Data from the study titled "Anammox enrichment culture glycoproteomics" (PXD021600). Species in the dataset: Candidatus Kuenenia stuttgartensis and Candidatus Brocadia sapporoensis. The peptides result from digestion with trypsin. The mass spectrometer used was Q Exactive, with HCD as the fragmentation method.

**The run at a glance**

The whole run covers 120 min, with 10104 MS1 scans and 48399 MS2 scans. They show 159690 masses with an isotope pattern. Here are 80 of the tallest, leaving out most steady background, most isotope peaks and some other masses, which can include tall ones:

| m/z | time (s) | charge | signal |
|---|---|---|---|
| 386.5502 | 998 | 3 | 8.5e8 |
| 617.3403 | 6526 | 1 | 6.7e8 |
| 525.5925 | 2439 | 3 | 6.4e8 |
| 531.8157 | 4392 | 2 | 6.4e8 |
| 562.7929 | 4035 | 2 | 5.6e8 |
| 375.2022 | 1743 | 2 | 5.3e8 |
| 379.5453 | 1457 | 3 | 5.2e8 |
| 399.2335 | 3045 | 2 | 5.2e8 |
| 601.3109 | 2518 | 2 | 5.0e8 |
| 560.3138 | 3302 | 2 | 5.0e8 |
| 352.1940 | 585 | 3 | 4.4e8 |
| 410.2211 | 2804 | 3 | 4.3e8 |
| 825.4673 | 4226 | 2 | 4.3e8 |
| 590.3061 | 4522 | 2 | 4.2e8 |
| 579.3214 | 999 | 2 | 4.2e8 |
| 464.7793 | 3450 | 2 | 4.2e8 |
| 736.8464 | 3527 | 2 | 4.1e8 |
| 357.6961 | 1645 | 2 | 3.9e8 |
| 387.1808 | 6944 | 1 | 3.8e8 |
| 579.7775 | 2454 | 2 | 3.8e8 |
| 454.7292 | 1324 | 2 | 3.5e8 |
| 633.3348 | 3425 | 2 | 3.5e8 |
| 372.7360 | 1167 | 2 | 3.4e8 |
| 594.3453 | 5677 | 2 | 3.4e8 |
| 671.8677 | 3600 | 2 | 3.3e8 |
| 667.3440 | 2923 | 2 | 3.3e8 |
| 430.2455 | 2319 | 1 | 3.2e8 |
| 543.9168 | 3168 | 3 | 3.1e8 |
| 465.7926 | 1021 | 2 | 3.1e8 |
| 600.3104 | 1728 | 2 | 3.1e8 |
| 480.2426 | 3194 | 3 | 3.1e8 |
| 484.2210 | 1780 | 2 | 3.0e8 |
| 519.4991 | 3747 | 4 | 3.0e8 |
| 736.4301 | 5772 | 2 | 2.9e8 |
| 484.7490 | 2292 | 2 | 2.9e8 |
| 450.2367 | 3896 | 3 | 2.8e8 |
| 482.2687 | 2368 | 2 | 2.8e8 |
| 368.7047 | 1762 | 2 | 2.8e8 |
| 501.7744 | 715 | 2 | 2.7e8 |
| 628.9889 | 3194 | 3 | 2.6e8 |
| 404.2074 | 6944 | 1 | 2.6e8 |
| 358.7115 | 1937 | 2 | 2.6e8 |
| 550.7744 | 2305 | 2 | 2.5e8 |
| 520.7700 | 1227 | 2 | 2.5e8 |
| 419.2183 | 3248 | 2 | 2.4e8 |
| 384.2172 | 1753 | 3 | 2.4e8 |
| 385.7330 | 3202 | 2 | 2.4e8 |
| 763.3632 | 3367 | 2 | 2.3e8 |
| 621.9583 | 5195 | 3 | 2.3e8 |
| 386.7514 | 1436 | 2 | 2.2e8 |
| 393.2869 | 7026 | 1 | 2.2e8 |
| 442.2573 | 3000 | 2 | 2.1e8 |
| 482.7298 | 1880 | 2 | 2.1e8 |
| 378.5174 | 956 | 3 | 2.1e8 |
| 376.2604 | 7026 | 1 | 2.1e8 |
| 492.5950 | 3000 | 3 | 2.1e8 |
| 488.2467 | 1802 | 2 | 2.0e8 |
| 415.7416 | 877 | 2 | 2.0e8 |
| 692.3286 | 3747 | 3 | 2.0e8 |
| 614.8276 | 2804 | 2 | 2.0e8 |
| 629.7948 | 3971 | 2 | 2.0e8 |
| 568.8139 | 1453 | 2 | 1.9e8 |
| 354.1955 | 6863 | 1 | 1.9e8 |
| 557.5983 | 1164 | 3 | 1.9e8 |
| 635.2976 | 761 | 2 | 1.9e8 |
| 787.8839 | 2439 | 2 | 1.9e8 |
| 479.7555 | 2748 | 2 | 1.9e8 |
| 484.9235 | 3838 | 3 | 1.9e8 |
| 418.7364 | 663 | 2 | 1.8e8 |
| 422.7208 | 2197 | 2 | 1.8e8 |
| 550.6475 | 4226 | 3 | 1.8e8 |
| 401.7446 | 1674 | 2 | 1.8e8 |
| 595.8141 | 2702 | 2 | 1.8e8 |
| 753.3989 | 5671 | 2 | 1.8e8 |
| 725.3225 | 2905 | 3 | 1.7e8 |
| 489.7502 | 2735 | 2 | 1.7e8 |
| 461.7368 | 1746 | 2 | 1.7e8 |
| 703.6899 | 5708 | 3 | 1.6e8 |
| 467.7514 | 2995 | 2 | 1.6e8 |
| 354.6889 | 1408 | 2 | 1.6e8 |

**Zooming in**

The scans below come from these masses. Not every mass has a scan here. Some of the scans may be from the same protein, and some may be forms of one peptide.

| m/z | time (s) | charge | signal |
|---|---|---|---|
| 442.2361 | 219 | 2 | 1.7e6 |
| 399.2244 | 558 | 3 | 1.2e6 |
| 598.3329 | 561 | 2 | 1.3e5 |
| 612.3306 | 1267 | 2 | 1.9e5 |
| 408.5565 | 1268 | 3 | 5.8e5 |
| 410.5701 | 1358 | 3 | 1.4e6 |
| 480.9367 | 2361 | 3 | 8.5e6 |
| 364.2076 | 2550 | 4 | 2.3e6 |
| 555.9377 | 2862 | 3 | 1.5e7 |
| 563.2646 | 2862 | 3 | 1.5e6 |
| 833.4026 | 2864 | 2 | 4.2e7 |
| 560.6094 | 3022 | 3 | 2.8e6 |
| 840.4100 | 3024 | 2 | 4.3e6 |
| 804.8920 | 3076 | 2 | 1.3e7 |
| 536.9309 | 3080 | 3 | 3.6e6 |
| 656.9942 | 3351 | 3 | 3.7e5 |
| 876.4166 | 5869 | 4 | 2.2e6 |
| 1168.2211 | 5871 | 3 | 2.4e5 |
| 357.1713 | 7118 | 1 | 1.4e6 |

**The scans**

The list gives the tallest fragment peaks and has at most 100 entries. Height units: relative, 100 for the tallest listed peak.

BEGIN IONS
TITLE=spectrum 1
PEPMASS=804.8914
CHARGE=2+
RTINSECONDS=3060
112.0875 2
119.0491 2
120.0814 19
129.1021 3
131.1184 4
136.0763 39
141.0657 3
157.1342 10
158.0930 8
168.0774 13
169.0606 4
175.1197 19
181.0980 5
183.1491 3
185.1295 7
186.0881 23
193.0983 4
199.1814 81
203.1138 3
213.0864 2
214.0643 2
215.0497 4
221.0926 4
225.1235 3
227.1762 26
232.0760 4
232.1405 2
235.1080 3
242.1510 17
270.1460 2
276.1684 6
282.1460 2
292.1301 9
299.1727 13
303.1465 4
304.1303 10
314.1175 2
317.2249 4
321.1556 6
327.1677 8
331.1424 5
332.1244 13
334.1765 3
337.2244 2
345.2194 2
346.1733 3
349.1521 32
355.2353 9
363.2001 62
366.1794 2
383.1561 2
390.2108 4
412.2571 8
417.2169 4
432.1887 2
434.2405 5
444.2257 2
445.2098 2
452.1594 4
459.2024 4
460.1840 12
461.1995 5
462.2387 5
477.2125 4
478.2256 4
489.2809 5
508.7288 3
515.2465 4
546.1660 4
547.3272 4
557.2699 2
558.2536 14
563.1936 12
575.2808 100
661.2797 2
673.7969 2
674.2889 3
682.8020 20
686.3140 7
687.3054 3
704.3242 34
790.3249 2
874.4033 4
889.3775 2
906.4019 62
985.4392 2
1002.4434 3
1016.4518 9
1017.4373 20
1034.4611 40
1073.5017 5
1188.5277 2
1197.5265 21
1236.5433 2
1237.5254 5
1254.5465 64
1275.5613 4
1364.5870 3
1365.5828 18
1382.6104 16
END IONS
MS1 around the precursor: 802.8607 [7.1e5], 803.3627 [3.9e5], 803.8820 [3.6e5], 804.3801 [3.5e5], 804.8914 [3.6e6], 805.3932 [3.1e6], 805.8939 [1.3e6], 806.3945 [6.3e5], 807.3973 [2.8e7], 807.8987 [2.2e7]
Top hit: IIQGYQCVEPDSTR (99%)
Source protein: Hydrazine synthase subunit alpha (kuste2861, Q1Q0T2, Kuenenia stuttgartiensis)
Fragment annotation:
175.1197 y1
276.1684 y2
363.2001 y3
478.2256 y4
575.2808 y5
704.3242 y6
906.4019 y8
1034.4611 y9
1197.5265 y10
1254.5465 y11
1382.6104 y12
227.1762 b2
355.2353 b3
412.2571 b4
158.0930 y1-NH3
346.1733 y3-NH3
461.1995 y4-NH3
557.2699 y5-H2O
558.2536 y5-NH3
686.3140 y6-H2O
889.3775 y8-NH3
1016.4518 y9-H2O
1017.4373 y9-NH3
508.7288 y9-H2O^2+
1236.5433 y11-H2O
1237.5254 y11-NH3
1364.5870 y12-H2O
1365.5828 y12-NH3
682.8020 y12-H2O^2+
337.2244 b3-H2O
199.1814 a2
186.0881 internal QG
193.0983 internal GY-CO
213.0864 internal PD
221.0926 internal GY
232.0760 internal QC
242.1510 internal IQ
292.1301 internal YQ
299.1727 internal IQG
331.1424 internal QCV
349.1521 internal QGY
452.1594 internal GYQC
462.2387 internal IQGY
477.2125 internal QGYQ
112.0875 R-NH3 immonium
136.0763 Y immonium

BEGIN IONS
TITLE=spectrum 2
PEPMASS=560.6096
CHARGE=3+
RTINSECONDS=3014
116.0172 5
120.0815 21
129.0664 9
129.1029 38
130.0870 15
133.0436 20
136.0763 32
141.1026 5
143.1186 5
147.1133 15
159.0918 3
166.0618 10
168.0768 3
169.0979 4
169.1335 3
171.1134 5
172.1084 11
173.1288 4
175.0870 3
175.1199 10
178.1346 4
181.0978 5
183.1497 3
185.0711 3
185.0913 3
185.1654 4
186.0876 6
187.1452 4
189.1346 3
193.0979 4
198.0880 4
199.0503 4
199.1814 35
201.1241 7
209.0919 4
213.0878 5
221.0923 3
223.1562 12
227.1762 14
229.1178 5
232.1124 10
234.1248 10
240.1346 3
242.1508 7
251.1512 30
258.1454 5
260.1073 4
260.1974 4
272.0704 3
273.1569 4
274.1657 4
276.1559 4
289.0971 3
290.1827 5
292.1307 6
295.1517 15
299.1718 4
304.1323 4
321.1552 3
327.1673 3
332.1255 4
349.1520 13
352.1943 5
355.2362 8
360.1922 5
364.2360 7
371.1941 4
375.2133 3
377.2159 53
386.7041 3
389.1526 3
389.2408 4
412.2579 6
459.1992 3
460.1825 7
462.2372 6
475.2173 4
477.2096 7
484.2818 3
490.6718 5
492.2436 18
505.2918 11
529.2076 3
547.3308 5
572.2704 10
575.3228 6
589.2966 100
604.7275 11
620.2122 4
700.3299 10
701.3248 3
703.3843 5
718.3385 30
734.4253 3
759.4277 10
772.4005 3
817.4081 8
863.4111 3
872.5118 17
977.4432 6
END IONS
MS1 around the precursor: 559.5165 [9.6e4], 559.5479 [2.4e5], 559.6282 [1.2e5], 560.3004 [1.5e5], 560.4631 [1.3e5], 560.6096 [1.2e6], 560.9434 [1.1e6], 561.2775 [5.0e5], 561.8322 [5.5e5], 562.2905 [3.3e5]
Compared with scan 1, this peptide measures about 71.04 Da heavier. Recurring here: that scan's b2, b3 and b4. Moved by the same mass: scan 1's y8 to 977.4432.
Top hit: IIQGYQC[+57.0215]VEPDSTR[+14.0157] (90%)
Source protein: Hydrazine synthase subunit alpha (kuste2861, Q1Q0T2, Kuenenia stuttgartiensis)
Fragment annotation:
189.1346 y1
290.1827 y2
377.2159 y3
492.2436 y4
589.2966 y5
295.1517 y5^2+
718.3385 y6
817.4081 y7
977.4432 y8
227.1762 b2
355.2362 b3
412.2579 b4
575.3228 b5
703.3843 b6
863.4111 b7
172.1084 y1-NH3
273.1569 y2-NH3
360.1922 y3-NH3
475.2173 y4-NH3
572.2704 y5-NH3
700.3299 y6-H2O
199.1814 a2
185.0913 internal PD-CO
186.0876 internal QG
193.0979 internal GY-CO
201.1241 internal VE-CO
213.0878 internal PD
221.0923 internal GY
229.1178 internal VE
232.1124 internal C[+57.0215]V-CO
242.1508 internal IQ
260.1073 internal C[+57.0215]V
289.0971 internal QC[+57.0215]
292.1307 internal YQ
299.1718 internal IQG
349.1520 internal QGY
389.1526 internal C[+57.0215]VE
462.2372 internal IQGY
477.2096 internal QGYQ
133.0436 C(cam) immonium
136.0763 Y immonium

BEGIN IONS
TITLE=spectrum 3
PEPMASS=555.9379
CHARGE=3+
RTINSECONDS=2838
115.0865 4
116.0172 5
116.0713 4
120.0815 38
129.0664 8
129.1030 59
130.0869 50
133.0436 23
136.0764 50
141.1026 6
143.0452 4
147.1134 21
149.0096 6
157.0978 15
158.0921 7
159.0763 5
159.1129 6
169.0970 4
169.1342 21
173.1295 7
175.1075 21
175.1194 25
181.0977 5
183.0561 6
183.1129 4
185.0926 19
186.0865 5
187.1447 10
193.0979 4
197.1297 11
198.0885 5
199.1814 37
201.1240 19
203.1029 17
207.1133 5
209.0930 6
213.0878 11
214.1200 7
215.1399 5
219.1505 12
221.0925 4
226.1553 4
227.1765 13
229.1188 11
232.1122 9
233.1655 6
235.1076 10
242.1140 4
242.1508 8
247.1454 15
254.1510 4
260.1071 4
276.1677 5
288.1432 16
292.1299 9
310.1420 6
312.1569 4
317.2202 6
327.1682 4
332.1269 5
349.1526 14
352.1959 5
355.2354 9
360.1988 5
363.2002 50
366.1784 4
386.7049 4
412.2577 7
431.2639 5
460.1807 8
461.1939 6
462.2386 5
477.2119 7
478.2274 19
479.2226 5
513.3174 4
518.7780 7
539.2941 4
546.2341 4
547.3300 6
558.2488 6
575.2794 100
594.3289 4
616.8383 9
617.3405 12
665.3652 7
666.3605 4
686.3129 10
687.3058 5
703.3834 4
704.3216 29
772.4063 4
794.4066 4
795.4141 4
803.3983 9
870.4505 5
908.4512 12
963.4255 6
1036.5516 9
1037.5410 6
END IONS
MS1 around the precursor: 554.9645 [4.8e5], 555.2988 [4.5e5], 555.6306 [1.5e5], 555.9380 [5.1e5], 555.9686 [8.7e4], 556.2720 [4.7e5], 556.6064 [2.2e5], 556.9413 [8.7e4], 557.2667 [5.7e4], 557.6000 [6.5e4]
Relative to scan 1, the neutral mass is about 57.02 Da heavier. Recurring here: that scan's b3, b4, y1, y2, y3, y4, y5 and y6. Shifted by that mass: that scan's y8 to 963.4255.
Top hit: IIQGYQC[+57.0215]VEPDSTR (99%)
Source protein: Hydrazine synthase subunit alpha (kuste2861, Q1Q0T2, Kuenenia stuttgartiensis)
Fragment annotation:
175.1194 y1
276.1677 y2
363.2002 y3
478.2274 y4
575.2794 y5
288.1432 y5^2+
704.3216 y6
803.3983 y7
963.4255 y8
227.1765 b2
355.2354 b3
412.2577 b4
703.3834 b6
158.0921 y1-NH3
558.2488 y5-NH3
686.3129 y6-H2O
199.1814 a2
349.1526 internal QGY
462.2386 internal IQGY
477.2119 internal QGYQ
133.0436 C(cam) immonium
136.0764 Y immonium
Probably co-isolated: TTLDPVKNEAYNGLK (3+, m/z 554.96): y1 147.1134, b2 203.1029, y3 317.2202, y4 431.2639, y5 594.3289, y6 665.3652, y7 794.4066, y8 908.4512, y9 1036.5516

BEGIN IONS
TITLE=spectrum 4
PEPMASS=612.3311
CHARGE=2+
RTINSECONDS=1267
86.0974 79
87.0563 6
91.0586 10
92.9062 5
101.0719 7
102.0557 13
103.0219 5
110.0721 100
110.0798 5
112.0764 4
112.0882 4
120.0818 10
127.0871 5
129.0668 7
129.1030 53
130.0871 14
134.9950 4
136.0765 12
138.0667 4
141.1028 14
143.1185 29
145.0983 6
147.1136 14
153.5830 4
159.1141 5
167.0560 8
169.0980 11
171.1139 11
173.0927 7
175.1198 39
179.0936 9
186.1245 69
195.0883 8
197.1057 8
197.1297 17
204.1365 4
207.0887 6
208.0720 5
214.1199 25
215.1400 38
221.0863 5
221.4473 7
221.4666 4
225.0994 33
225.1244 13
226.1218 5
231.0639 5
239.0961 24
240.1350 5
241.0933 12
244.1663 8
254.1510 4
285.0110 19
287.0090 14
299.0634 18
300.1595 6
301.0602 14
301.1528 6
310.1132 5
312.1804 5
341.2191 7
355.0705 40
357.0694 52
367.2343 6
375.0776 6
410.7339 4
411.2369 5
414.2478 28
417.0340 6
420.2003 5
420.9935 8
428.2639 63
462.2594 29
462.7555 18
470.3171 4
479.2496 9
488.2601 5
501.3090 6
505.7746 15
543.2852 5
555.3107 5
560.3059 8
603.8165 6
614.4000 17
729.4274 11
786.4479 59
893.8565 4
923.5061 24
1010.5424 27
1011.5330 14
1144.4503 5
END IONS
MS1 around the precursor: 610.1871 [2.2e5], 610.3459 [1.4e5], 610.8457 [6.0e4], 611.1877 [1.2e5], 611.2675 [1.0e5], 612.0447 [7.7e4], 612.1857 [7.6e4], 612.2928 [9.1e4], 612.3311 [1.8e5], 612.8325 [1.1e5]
Top hit: NVSHGDIK[+27.9949]AVR (90%)
Source protein: Hydrazine synthase subunit alpha (kuste2861, Q1Q0T2, Kuenenia stuttgartiensis)
Fragment annotation:
175.1198 y1
614.4000 y5
729.4274 y6
786.4479 y7
923.5061 y8
462.2594 y8^2+
1010.5424 y9
505.7746 y9^2+
555.3107 y10^2+
214.1199 b2
301.1528 b3
420.2003 b4-H2O
87.0563 a1
186.1245 a2
603.8165 p-NH3^2+
310.1132 internal HGD
341.2191 internal IK[+27.9949]A
86.0974 L/I immonium
110.0721 H immonium
112.0882 R-NH3 immonium

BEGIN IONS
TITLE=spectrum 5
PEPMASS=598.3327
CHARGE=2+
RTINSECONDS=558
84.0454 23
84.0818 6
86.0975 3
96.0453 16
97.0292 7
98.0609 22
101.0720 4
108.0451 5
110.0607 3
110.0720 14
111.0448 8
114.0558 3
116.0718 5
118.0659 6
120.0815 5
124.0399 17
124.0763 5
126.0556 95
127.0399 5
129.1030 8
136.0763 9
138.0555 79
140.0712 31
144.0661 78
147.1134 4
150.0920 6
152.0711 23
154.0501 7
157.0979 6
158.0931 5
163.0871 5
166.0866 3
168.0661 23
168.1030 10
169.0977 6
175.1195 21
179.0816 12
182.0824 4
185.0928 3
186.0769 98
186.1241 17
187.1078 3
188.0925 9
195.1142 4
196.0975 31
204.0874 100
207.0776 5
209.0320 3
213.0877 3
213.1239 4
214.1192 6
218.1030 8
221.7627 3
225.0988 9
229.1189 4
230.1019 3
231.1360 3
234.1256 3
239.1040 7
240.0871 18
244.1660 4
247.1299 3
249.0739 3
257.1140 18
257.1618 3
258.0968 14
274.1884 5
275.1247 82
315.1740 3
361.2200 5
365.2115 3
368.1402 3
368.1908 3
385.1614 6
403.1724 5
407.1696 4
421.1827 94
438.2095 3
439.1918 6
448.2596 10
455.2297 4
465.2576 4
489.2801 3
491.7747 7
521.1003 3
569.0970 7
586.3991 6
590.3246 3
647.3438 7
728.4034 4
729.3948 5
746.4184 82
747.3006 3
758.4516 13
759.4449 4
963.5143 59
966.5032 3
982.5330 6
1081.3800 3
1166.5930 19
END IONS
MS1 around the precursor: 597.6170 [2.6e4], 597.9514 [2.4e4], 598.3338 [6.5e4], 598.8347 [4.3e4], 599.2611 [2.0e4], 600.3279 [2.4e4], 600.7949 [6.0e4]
Relative to scan 4, this peptide measures about 28.00 Da lighter. The peaks in common include that scan's b2 and y1. Shifted by that mass, divided by the ion's charge: that scan's y5 to 586.3991, y7 to 758.4516, y8^2+ to 448.2596, y9 to 982.5330, y9^2+ to 491.7747.
Top hit: NVSHGDIKAVR (90%)
Source protein: Hydrazine synthase subunit alpha (kuste2861, Q1Q0T2, Kuenenia stuttgartiensis)
Fragment annotation:
175.1195 y1
274.1884 y2
586.3991 y5
758.4516 y7
448.2596 y8^2+
982.5330 y9
491.7747 y9^2+
214.1192 b2
438.2095 b4
158.0931 y1-NH3
257.1618 y2-NH3
421.1827 b4-NH3
186.1241 a2
84.0818 K-NH3 immonium
86.0975 L/I immonium
110.0720 H immonium

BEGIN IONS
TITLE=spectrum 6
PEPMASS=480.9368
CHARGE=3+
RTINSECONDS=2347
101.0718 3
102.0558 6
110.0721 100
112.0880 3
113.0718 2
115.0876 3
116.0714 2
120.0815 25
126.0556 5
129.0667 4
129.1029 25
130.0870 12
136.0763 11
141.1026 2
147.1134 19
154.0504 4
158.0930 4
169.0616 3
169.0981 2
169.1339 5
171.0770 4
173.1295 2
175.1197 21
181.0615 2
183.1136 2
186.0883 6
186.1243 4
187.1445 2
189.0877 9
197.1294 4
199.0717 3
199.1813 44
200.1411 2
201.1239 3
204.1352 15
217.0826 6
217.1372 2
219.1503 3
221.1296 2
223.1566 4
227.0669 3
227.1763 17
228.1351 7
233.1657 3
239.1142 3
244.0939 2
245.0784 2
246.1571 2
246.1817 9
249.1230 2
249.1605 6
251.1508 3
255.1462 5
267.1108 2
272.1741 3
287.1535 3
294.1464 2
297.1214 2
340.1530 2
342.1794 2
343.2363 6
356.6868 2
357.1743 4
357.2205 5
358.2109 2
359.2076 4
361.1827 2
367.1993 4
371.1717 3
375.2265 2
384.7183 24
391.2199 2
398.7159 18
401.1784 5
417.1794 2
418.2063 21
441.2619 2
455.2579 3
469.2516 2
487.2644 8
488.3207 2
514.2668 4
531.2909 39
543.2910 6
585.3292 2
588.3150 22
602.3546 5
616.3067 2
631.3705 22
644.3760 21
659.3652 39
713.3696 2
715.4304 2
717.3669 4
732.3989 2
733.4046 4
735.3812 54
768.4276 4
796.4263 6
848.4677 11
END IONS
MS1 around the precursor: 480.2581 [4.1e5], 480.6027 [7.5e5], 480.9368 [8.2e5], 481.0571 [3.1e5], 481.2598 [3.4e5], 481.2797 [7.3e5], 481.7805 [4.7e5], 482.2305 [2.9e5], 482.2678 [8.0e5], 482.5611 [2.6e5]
Top hit: FRVGAGAHLLGGER with an M+1 precursor (99%)
Source protein: Hydrazine synthase subunit alpha (kuste2861, Q1Q0T2, Kuenenia stuttgartiensis)
Fragment annotation:
175.1197 y1
361.1827 y3
418.2063 y4
531.2909 y5
644.3760 y6
391.2199 y7^2+
659.3652 b7
796.4263 b8
398.7159 b8^2+
455.2579 b9^2+
158.0930 y1-NH3
401.1784 y4-NH3
514.2668 y5-NH3
287.1535 b2-NH3
631.3705 a7
768.4276 a8
101.0718 internal GA-CO
129.0667 internal GA
186.0883 internal GAG
199.1813 internal LL-CO
223.1566 internal HL-CO
227.1763 internal LL
228.1351 internal VGA
244.0939 internal GGE
251.1508 internal HL
102.0558 E immonium
110.0721 H immonium
112.0880 R-NH3 immonium
120.0815 F immonium

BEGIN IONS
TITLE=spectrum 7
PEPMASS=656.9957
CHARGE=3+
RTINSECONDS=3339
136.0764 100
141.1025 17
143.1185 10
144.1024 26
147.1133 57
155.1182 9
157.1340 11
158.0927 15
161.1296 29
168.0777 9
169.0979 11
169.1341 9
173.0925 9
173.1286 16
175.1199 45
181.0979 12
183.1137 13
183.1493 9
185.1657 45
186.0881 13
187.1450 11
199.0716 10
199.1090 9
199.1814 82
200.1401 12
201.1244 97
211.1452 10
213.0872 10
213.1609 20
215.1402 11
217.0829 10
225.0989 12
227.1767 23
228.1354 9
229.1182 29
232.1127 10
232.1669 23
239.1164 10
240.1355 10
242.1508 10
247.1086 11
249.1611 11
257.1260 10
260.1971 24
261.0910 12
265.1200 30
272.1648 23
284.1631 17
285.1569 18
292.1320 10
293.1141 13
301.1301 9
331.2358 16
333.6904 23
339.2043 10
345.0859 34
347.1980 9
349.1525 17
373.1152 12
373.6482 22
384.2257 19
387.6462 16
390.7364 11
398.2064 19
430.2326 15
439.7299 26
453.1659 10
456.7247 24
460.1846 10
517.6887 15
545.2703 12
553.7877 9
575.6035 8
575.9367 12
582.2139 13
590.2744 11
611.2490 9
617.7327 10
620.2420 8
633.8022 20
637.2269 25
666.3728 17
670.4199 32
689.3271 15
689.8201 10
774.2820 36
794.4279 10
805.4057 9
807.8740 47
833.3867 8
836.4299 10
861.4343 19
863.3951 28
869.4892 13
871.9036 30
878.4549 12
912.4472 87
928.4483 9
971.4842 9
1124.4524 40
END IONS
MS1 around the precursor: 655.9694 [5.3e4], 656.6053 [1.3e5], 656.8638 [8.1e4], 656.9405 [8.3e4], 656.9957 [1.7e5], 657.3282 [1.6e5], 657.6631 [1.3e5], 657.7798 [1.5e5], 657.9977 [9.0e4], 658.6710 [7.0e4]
Against scan 3, this peptide measures about 303.17 Da heavier. The peaks in common include that scan's b2 and y1. Moved by the same mass, divided by the ion's charge: that scan's y3 to 666.3728 (y5 here), y5 to 878.4549 (y7 here), y5^2+ to 439.7299 (y7^2+ here).
Top hit: IIQGYQC[+57.0215]VEPDSTRFR (99%)
Source protein: Hydrazine synthase subunit alpha (kuste2861, Q1Q0T2, Kuenenia stuttgartiensis)
Fragment annotation:
175.1199 y1
666.3728 y5
333.6904 y5^2+
878.4549 y7
439.7299 y7^2+
553.7877 y9^2+
633.8022 y10^2+
807.8740 y13^2+
871.9036 y14^2+
928.4483 y15^2+
227.1767 b2
158.0927 y1-NH3
861.4343 y7-NH3
545.2703 y9-NH3^2+
863.3951 y14-NH3^2+
199.1814 a2
349.1525 internal QGY
136.0764 Y immonium

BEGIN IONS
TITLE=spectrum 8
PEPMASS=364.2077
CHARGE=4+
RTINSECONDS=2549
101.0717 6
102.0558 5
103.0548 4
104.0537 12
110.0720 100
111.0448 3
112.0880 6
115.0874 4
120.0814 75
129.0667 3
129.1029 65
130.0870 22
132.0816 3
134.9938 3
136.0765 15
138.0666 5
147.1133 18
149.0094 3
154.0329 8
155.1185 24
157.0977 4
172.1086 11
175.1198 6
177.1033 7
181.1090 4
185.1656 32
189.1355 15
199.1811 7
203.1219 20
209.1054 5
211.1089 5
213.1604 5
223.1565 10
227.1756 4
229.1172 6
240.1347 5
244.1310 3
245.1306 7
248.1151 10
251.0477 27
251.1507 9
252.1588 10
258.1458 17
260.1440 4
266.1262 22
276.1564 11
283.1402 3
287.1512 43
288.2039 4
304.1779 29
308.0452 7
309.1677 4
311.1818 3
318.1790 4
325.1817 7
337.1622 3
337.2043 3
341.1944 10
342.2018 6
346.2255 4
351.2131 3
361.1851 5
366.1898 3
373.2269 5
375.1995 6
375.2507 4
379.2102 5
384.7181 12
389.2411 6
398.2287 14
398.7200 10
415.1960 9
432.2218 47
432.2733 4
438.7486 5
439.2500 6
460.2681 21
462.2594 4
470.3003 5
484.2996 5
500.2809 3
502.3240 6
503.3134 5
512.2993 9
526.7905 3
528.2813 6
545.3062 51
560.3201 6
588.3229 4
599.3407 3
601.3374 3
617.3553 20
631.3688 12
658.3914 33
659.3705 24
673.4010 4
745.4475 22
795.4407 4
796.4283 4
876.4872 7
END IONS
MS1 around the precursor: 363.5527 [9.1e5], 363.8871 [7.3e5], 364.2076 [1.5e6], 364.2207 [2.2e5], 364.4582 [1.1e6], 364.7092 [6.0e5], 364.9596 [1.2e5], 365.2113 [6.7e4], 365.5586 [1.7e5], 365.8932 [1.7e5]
Top hit: FRVGAGAHLLGGER[+14.0157] (75%) or FRVGAGAHLLGGE[+14.0157]R (15%)
These differ only in where the modification sits.
Source protein: Hydrazine synthase subunit alpha (kuste2861, Q1Q0T2, Kuenenia stuttgartiensis)
Fragment annotation (first sequence):
189.1355 y1
318.1790 y2
375.1995 y3
432.2218 y4
545.3062 y5
658.3914 y6
398.2287 y7^2+
462.2594 y9^2+
304.1779 b2
460.2681 b4
588.3229 b6
659.3705 b7
796.4283 b8
398.7200 b8^2+
172.1086 y1-NH3
415.1960 y4-NH3
528.2813 y5-NH3
287.1512 b2-NH3
375.2507 a3
432.2733 a4
631.3688 a7
101.0717 internal GA-CO
129.0667 internal GA
129.1029 internal VG-CO
157.0977 internal VG
181.1090 internal AH-CO
199.1811 internal LL-CO
209.1054 internal AH
223.1565 internal HL-CO
227.1756 internal LL
251.1507 internal HL
266.1262 internal GAH
337.1622 internal AGAH
379.2102 internal GAHL
102.0558 E immonium
110.0720 H immonium
112.0880 R-NH3 immonium
120.0814 F immonium

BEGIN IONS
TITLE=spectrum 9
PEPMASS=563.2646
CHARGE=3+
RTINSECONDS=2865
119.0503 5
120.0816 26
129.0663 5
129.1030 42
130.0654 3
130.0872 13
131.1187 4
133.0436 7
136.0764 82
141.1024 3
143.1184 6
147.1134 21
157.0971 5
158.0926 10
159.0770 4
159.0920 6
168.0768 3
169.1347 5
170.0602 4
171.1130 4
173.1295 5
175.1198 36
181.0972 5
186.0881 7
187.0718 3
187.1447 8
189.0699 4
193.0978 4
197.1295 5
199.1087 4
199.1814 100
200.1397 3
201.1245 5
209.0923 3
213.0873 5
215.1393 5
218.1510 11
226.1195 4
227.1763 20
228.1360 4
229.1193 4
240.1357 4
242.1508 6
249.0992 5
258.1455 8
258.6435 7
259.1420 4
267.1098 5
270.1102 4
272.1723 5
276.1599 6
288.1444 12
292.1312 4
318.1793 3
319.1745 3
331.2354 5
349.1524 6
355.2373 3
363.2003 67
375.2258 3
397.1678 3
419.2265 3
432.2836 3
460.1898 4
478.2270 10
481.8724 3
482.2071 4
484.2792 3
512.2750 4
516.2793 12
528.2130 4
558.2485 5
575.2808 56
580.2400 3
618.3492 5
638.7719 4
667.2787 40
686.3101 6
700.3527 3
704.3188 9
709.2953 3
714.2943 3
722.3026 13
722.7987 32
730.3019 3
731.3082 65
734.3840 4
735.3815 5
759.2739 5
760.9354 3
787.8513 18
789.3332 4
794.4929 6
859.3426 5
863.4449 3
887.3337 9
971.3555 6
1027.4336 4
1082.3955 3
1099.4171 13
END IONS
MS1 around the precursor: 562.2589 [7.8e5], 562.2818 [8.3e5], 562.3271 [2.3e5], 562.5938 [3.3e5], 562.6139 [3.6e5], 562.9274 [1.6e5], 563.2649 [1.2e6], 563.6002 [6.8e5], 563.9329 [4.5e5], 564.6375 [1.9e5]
Top hit: not identified

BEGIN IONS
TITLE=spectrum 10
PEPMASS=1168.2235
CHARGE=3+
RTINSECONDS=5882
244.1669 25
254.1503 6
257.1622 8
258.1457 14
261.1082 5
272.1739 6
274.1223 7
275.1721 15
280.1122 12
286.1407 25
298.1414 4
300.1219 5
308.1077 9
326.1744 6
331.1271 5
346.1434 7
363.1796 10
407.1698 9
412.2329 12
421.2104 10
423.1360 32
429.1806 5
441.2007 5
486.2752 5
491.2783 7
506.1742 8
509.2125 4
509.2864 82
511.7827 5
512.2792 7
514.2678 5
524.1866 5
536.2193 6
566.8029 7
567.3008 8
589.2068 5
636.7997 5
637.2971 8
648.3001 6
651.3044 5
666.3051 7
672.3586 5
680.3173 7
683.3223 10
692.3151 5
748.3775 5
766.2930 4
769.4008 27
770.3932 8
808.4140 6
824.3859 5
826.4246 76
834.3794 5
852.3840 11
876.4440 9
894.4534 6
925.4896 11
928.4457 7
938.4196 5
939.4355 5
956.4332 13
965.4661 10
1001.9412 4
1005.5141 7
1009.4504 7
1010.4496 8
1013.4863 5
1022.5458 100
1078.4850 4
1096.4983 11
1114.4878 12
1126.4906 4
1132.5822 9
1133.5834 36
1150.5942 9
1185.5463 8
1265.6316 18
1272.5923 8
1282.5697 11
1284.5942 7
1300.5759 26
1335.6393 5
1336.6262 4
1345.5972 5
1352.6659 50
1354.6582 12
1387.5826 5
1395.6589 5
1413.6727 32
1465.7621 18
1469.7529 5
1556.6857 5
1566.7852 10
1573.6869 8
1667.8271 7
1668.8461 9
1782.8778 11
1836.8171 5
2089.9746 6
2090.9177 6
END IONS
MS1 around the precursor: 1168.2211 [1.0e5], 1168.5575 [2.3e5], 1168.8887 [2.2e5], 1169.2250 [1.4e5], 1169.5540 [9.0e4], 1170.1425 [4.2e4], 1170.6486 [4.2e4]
Top hit: VEGYPHSWGTWIC[+57.0215]FDTTLSDQPVGPYPHQK (90%)
Source protein: Hydrazine synthase subunit alpha (kuste2861, Q1Q0T2, Kuenenia stuttgartiensis)
Fragment annotation:
275.1721 y2
412.2329 y3
509.2864 y4
672.3586 y5
769.4008 y6
826.4246 y7
925.4896 y8
1022.5458 y9
511.7827 y9^2+
1150.5942 y10
1265.6316 y11
1352.6659 y12
1465.7621 y13
1566.7852 y14
1667.8271 y15
1782.8778 y16
965.4661 y17^2+
2089.9746 y18
286.1407 b3
683.3223 b6
956.4332 b8
1114.4878 b10
1300.5759 b11
1413.6727 b12
1573.6869 b13
257.1622 y2-H2O
491.2783 y4-H2O
1005.5141 y9-NH3
1133.5834 y10-NH3
567.3008 y10-NH3^2+
1335.6393 y12-NH3
938.4196 b8-H2O
1096.4983 b10-H2O
1282.5697 b11-H2O
1395.6589 b12-H2O
1010.4496 b17-H2O^2+
258.1457 a3
1272.5923 a11
254.1503 internal PVG
274.1223 internal SW
280.1122 internal C[+57.0215]F-CO
308.1077 internal C[+57.0215]F
331.1271 internal SDQ
363.1796 internal PHQ
423.1360 internal C[+57.0215]FD
514.2678 internal PVGPY
524.1866 internal C[+57.0215]FDT
536.2193 internal IC[+57.0215]FD
666.3051 internal PHSWGT

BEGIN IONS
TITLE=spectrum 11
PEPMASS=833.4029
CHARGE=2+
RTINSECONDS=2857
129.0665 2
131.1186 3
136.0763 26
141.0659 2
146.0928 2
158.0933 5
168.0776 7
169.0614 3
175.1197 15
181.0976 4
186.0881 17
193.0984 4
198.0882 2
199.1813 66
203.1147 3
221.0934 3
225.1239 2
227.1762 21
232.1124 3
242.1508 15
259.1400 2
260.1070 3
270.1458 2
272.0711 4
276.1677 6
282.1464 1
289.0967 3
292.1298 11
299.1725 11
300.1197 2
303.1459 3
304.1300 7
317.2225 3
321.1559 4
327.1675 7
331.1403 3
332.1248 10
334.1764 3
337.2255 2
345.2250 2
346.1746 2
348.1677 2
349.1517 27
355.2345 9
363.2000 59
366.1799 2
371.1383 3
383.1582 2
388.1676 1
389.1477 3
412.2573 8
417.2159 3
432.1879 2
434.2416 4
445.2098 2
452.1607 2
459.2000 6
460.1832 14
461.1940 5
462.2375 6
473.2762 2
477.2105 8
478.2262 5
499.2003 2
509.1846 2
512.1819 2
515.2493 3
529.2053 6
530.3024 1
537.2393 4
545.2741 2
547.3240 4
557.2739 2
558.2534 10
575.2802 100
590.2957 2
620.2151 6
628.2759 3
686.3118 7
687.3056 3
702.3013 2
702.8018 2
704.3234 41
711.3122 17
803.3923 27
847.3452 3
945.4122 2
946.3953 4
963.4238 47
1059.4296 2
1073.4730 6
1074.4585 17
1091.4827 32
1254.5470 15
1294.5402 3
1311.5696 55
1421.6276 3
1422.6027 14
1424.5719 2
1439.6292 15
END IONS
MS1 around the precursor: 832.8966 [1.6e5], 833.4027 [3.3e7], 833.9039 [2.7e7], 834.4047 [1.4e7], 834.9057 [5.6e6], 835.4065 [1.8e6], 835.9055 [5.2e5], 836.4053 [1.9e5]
Same neutral mass as scan 3, in a different charge state and at about the same time. Shared peaks include scan 3's y1, y2, y3, y4, y5, y6, y7 and y8.
Top hit: IIQGYQC[+57.0215]VEPDSTR (99%)
Source protein: Hydrazine synthase subunit alpha (kuste2861, Q1Q0T2, Kuenenia stuttgartiensis)
Fragment annotation:
175.1197 y1
276.1677 y2
363.2000 y3
478.2262 y4
575.2802 y5
704.3234 y6
803.3923 y7
963.4238 y8
1091.4827 y9
1254.5470 y10
1311.5696 y11
1439.6292 y12
227.1762 b2
355.2345 b3
412.2573 b4
158.0933 y1-NH3
259.1400 y2-NH3
346.1746 y3-NH3
557.2739 y5-H2O
558.2534 y5-NH3
686.3118 y6-H2O
945.4122 y8-H2O
946.3953 y8-NH3
1073.4730 y9-H2O
1074.4585 y9-NH3
537.2393 y9-H2O^2+
1294.5402 y11-NH3
1421.6276 y12-H2O
1422.6027 y12-NH3
711.3122 y12-H2O^2+
337.2255 b3-H2O
199.1813 a2
186.0881 internal QG
193.0984 internal GY-CO
221.0934 internal GY
232.1124 internal C[+57.0215]V-CO
242.1508 internal IQ
260.1070 internal C[+57.0215]V
289.0967 internal QC[+57.0215]
292.1298 internal YQ
299.1725 internal IQG
300.1197 internal PDS
349.1517 internal QGY
371.1383 internal C[+57.0215]VE-H2O
388.1676 internal QC[+57.0215]V
389.1477 internal C[+57.0215]VE
452.1607 internal YQC[+57.0215]
462.2375 internal IQGY
477.2105 internal QGYQ
509.1846 internal GYQC[+57.0215]
136.0763 Y immonium

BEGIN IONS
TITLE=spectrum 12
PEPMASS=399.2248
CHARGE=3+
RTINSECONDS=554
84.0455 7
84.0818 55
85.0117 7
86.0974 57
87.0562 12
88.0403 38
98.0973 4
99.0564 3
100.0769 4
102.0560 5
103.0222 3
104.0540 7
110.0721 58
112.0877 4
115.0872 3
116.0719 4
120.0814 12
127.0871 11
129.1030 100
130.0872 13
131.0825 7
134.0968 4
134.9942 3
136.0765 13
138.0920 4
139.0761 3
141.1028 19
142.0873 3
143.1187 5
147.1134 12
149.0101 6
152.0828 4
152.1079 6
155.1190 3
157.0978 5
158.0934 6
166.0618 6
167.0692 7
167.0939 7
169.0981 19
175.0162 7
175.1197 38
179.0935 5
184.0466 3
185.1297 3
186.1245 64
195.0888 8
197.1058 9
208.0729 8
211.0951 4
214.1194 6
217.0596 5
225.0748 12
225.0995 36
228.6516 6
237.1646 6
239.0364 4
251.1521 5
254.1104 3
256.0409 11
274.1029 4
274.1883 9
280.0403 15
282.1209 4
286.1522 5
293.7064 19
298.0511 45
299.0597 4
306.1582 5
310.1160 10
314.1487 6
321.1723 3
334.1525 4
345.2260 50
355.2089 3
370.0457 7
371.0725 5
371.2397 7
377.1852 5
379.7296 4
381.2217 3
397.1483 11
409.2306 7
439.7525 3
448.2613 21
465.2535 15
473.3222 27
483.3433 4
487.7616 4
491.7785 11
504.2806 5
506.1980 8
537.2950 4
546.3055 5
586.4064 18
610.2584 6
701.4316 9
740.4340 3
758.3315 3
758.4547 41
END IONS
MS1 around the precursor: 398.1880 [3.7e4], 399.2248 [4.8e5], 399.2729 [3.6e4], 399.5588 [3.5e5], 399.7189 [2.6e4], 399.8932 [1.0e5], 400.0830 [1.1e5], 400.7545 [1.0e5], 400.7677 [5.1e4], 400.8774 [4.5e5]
Same neutral mass as scan 5, in a different charge state and at about the same time. Recurring here: scan 5's b2, y1, y2, y5, y7, y8^2+ and y9^2+.
Top hit: NVSHGDIKAVR (99%)
Source protein: Hydrazine synthase subunit alpha (kuste2861, Q1Q0T2, Kuenenia stuttgartiensis)
Fragment annotation:
175.1197 y1
274.1883 y2
345.2260 y3
473.3222 y4
237.1646 y4^2+
586.4064 y5
293.7064 y5^2+
701.4316 y6
758.4547 y7
379.7296 y7^2+
448.2613 y8^2+
491.7785 y9^2+
214.1194 b2
610.2584 b6
158.0934 y1-NH3
228.6516 y4-NH3^2+
439.7525 y8-NH3^2+
211.0951 b4-NH3^2+
87.0562 a1
186.1245 a2
282.1209 internal SHG
310.1160 internal HGD
397.1483 internal SHGD
84.0818 K-NH3 immonium
86.0974 L/I immonium
88.0403 D immonium
110.0721 H immonium
112.0877 R-NH3 immonium

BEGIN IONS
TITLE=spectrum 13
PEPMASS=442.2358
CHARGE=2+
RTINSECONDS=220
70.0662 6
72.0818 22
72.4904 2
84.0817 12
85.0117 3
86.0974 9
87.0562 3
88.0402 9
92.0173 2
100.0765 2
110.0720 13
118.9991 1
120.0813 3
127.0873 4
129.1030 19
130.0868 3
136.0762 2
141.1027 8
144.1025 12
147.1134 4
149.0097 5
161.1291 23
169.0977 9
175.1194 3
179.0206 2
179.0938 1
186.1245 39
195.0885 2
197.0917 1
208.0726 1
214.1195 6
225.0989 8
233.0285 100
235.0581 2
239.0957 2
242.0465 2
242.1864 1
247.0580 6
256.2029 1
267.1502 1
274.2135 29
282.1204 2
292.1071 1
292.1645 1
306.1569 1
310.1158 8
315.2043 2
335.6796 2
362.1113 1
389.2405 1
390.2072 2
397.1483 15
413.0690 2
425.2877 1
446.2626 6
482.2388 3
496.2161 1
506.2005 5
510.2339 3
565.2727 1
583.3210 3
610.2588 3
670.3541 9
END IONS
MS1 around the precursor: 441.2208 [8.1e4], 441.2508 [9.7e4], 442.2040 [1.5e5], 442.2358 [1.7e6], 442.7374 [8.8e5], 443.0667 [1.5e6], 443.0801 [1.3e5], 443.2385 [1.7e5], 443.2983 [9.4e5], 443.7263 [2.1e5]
Top hit: no reliable match

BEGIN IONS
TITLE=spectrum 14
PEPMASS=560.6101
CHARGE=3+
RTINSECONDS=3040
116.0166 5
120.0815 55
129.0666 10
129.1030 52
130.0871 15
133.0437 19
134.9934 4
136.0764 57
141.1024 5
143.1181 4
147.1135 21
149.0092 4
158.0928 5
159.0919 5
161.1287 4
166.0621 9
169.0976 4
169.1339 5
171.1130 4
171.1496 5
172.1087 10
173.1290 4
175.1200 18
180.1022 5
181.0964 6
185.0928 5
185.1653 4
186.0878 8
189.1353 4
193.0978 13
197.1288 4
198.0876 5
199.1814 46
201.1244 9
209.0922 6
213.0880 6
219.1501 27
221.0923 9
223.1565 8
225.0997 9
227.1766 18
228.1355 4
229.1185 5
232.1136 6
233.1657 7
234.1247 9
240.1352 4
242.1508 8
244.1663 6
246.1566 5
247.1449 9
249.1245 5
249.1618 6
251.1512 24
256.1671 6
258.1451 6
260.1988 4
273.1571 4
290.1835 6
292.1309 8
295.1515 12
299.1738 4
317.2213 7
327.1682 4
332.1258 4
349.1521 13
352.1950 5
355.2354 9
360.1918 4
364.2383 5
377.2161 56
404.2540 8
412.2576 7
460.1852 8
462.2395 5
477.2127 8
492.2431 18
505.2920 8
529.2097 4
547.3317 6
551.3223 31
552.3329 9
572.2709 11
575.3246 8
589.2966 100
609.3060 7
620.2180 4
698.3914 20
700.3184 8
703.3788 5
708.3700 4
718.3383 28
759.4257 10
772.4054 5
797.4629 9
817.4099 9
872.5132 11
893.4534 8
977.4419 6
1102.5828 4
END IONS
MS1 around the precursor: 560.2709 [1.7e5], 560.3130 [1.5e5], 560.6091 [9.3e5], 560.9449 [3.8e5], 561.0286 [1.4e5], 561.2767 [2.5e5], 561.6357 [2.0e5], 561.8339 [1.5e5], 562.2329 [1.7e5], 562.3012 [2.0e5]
The same precursor as scan 2 and at about the same time. Shared peaks include that scan's y2, y3, y4, y5, y5^2+, y6, y7 and y8.
Top hit: IIQGYQC[+57.0215]VEPDSTR[+14.0157] (75%)
Source protein: Hydrazine synthase subunit alpha (kuste2861, Q1Q0T2, Kuenenia stuttgartiensis), if the peptide is right
Fragment annotation:
189.1353 y1
290.1835 y2
377.2161 y3
492.2431 y4
589.2966 y5
295.1515 y5^2+
718.3383 y6
817.4099 y7
977.4419 y8
227.1766 b2
355.2354 b3
412.2576 b4
575.3246 b5
703.3788 b6
172.1087 y1-NH3
273.1571 y2-NH3
360.1918 y3-NH3
572.2709 y5-NH3
199.1814 a2
299.1738 internal IQG
349.1521 internal QGY
462.2395 internal IQGY
477.2127 internal QGYQ
133.0437 C(cam) immonium
136.0764 Y immonium

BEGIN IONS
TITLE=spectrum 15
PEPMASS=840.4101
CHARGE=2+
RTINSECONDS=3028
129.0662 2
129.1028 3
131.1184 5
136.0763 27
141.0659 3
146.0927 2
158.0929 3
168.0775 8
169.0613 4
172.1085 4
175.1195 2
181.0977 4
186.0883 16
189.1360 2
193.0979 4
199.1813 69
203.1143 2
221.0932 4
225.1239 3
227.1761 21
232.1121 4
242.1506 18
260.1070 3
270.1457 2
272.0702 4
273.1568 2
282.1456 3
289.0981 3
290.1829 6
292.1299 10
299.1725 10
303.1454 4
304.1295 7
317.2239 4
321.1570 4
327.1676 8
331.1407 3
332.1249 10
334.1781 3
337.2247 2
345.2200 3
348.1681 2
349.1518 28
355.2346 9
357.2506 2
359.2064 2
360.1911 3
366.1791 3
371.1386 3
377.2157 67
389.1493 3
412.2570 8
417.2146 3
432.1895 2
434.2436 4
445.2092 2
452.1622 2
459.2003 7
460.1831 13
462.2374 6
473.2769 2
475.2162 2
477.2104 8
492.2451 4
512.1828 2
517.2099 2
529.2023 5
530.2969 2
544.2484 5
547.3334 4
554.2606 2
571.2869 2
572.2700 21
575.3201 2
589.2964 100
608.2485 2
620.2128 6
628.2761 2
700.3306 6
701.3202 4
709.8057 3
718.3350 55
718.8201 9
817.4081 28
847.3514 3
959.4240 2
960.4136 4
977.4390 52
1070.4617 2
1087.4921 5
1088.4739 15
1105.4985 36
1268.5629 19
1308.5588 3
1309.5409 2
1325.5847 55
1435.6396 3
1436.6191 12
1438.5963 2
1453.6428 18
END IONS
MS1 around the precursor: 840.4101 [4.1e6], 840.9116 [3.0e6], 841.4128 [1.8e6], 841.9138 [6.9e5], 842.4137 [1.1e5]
The same neutral mass as scan 2, in a different charge state and at about the same time. The peaks in common include scan 2's y1, y2, y3, y4, y5, y6, y7 and y8.
Top hit: IIQGYQC[+57.0215]VEPDSTR[+14.0157] (85%)
Source protein: Hydrazine synthase subunit alpha (kuste2861, Q1Q0T2, Kuenenia stuttgartiensis)
Fragment annotation:
189.1360 y1
290.1829 y2
377.2157 y3
492.2451 y4
589.2964 y5
718.3350 y6
817.4081 y7
977.4390 y8
1105.4985 y9
1268.5629 y10
1325.5847 y11
1453.6428 y12
227.1761 b2
355.2346 b3
412.2570 b4
575.3201 b5
172.1085 y1-NH3
273.1568 y2-NH3
359.2064 y3-H2O
360.1911 y3-NH3
475.2162 y4-NH3
571.2869 y5-H2O
572.2700 y5-NH3
700.3306 y6-H2O
959.4240 y8-H2O
960.4136 y8-NH3
1087.4921 y9-H2O
1088.4739 y9-NH3
544.2484 y9-H2O^2+
1308.5588 y11-NH3
1435.6396 y12-H2O
1436.6191 y12-NH3
337.2247 b3-H2O
199.1813 a2
158.0929 internal QG-CO
186.0883 internal QG
193.0979 internal GY-CO
221.0932 internal GY
232.1121 internal C[+57.0215]V-CO
242.1506 internal IQ
260.1070 internal C[+57.0215]V
289.0981 internal QC[+57.0215]
292.1299 internal YQ
299.1725 internal IQG
349.1518 internal QGY
371.1386 internal C[+57.0215]VE-H2O
389.1493 internal C[+57.0215]VE
452.1622 internal YQC[+57.0215]
462.2374 internal IQGY
477.2104 internal QGYQ
517.2099 internal QC[+57.0215]VE
136.0763 Y immonium

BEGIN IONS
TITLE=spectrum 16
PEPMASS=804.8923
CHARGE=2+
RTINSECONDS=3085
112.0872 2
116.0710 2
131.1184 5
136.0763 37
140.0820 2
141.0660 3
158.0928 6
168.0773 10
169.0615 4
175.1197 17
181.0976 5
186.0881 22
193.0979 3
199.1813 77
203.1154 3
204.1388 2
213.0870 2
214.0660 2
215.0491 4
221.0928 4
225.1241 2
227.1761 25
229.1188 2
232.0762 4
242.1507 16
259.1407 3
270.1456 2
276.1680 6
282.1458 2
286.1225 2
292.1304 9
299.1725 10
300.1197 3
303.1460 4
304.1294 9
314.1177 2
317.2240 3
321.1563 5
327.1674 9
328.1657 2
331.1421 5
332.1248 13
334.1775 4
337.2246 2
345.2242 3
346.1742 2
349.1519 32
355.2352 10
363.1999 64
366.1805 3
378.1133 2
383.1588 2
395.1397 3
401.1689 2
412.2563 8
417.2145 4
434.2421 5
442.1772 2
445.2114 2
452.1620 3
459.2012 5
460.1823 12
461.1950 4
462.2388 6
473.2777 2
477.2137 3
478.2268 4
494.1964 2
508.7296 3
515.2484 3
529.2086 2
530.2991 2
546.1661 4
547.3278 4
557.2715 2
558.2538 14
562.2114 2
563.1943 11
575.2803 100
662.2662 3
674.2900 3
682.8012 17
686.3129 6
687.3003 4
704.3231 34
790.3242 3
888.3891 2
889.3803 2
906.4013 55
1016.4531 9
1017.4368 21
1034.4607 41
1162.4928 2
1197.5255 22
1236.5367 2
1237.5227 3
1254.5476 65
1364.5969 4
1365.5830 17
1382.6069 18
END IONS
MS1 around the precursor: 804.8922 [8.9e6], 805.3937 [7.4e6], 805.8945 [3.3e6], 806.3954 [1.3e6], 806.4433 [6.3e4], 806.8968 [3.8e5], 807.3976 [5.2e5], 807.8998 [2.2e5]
The same precursor as scan 1 and at about the same time. The peaks in common include that scan's y4, y5, y6, y8, y9, y10, y11 and y12.
Top hit: IIQGYQCVEPDSTR (99%)
Source protein: Hydrazine synthase subunit alpha (kuste2861, Q1Q0T2, Kuenenia stuttgartiensis)
Fragment annotation:
175.1197 y1
276.1680 y2
363.1999 y3
478.2268 y4
575.2803 y5
704.3231 y6
906.4013 y8
1034.4607 y9
1197.5255 y10
1254.5476 y11
1382.6069 y12
227.1761 b2
355.2352 b3
412.2563 b4
158.0928 y1-NH3
259.1407 y2-NH3
346.1742 y3-NH3
557.2715 y5-H2O
558.2538 y5-NH3
686.3129 y6-H2O
687.3003 y6-NH3
888.3891 y8-H2O
889.3803 y8-NH3
1016.4531 y9-H2O
1017.4368 y9-NH3
508.7296 y9-H2O^2+
1236.5367 y11-H2O
1237.5227 y11-NH3
1364.5969 y12-H2O
1365.5830 y12-NH3
682.8012 y12-H2O^2+
337.2246 b3-H2O
199.1813 a2
186.0881 internal QG
193.0979 internal GY-CO
213.0870 internal PD
221.0928 internal GY
229.1188 internal VE
232.0762 internal QC
242.1507 internal IQ
292.1304 internal YQ
299.1725 internal IQG
300.1197 internal PDS
331.1421 internal QCV
349.1519 internal QGY
395.1397 internal YQC
401.1689 internal PDST
452.1620 internal GYQC
462.2388 internal IQGY
477.2137 internal QGYQ
112.0872 R-NH3 immonium
136.0763 Y immonium

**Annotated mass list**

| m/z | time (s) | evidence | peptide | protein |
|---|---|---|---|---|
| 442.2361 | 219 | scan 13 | unlabelled | - |
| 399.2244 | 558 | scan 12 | NVSHGDIKAVR | kuste2861 |
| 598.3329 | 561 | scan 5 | NVSHGDIKAVR | kuste2861 |
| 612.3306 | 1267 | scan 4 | NVSHGDIK[+27.9949]AVR | kuste2861 |
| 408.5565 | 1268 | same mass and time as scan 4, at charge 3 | NVSHGDIK[+27.9949]AVR | kuste2861 |
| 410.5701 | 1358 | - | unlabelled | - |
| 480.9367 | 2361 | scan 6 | FRVGAGAHLLGGER with an M+1 precursor | kuste2861 |
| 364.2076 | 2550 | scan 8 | FRVGAGAHLLGGER[+14.0157] (site uncertain) | kuste2861 |
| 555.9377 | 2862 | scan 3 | IIQGYQC[+57.0215]VEPDSTR | kuste2861 |
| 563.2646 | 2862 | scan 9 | unlabelled | - |
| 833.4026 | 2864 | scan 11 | IIQGYQC[+57.0215]VEPDSTR | kuste2861 |
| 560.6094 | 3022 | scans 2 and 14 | IIQGYQC[+57.0215]VEPDSTR[+14.0157] | kuste2861 |
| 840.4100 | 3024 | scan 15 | IIQGYQC[+57.0215]VEPDSTR[+14.0157] | kuste2861 |
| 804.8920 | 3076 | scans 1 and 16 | IIQGYQCVEPDSTR | kuste2861 |
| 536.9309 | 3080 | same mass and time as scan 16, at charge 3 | IIQGYQCVEPDSTR | kuste2861 |
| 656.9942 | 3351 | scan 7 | IIQGYQC[+57.0215]VEPDSTRFR | kuste2861 |
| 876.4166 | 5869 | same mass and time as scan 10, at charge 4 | VEGYPHSWGTWIC[+57.0215]FDTTLSDQPVGPYPHQK | kuste2861 |
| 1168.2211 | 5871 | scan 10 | VEGYPHSWGTWIC[+57.0215]FDTTLSDQPVGPYPHQK | kuste2861 |
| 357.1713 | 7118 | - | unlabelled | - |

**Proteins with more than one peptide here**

- Scans 1, 2, 3, 4, 5, 6, 7, 8, 10, 11, 12, 15 and 16: 5 peptides of Hydrazine synthase subunit alpha (kuste2861, Q1Q0T2, Kuenenia stuttgartiensis). These scans cover residues 448-477 and 480-518 of its 809 residues. Scan 14 may belong here too.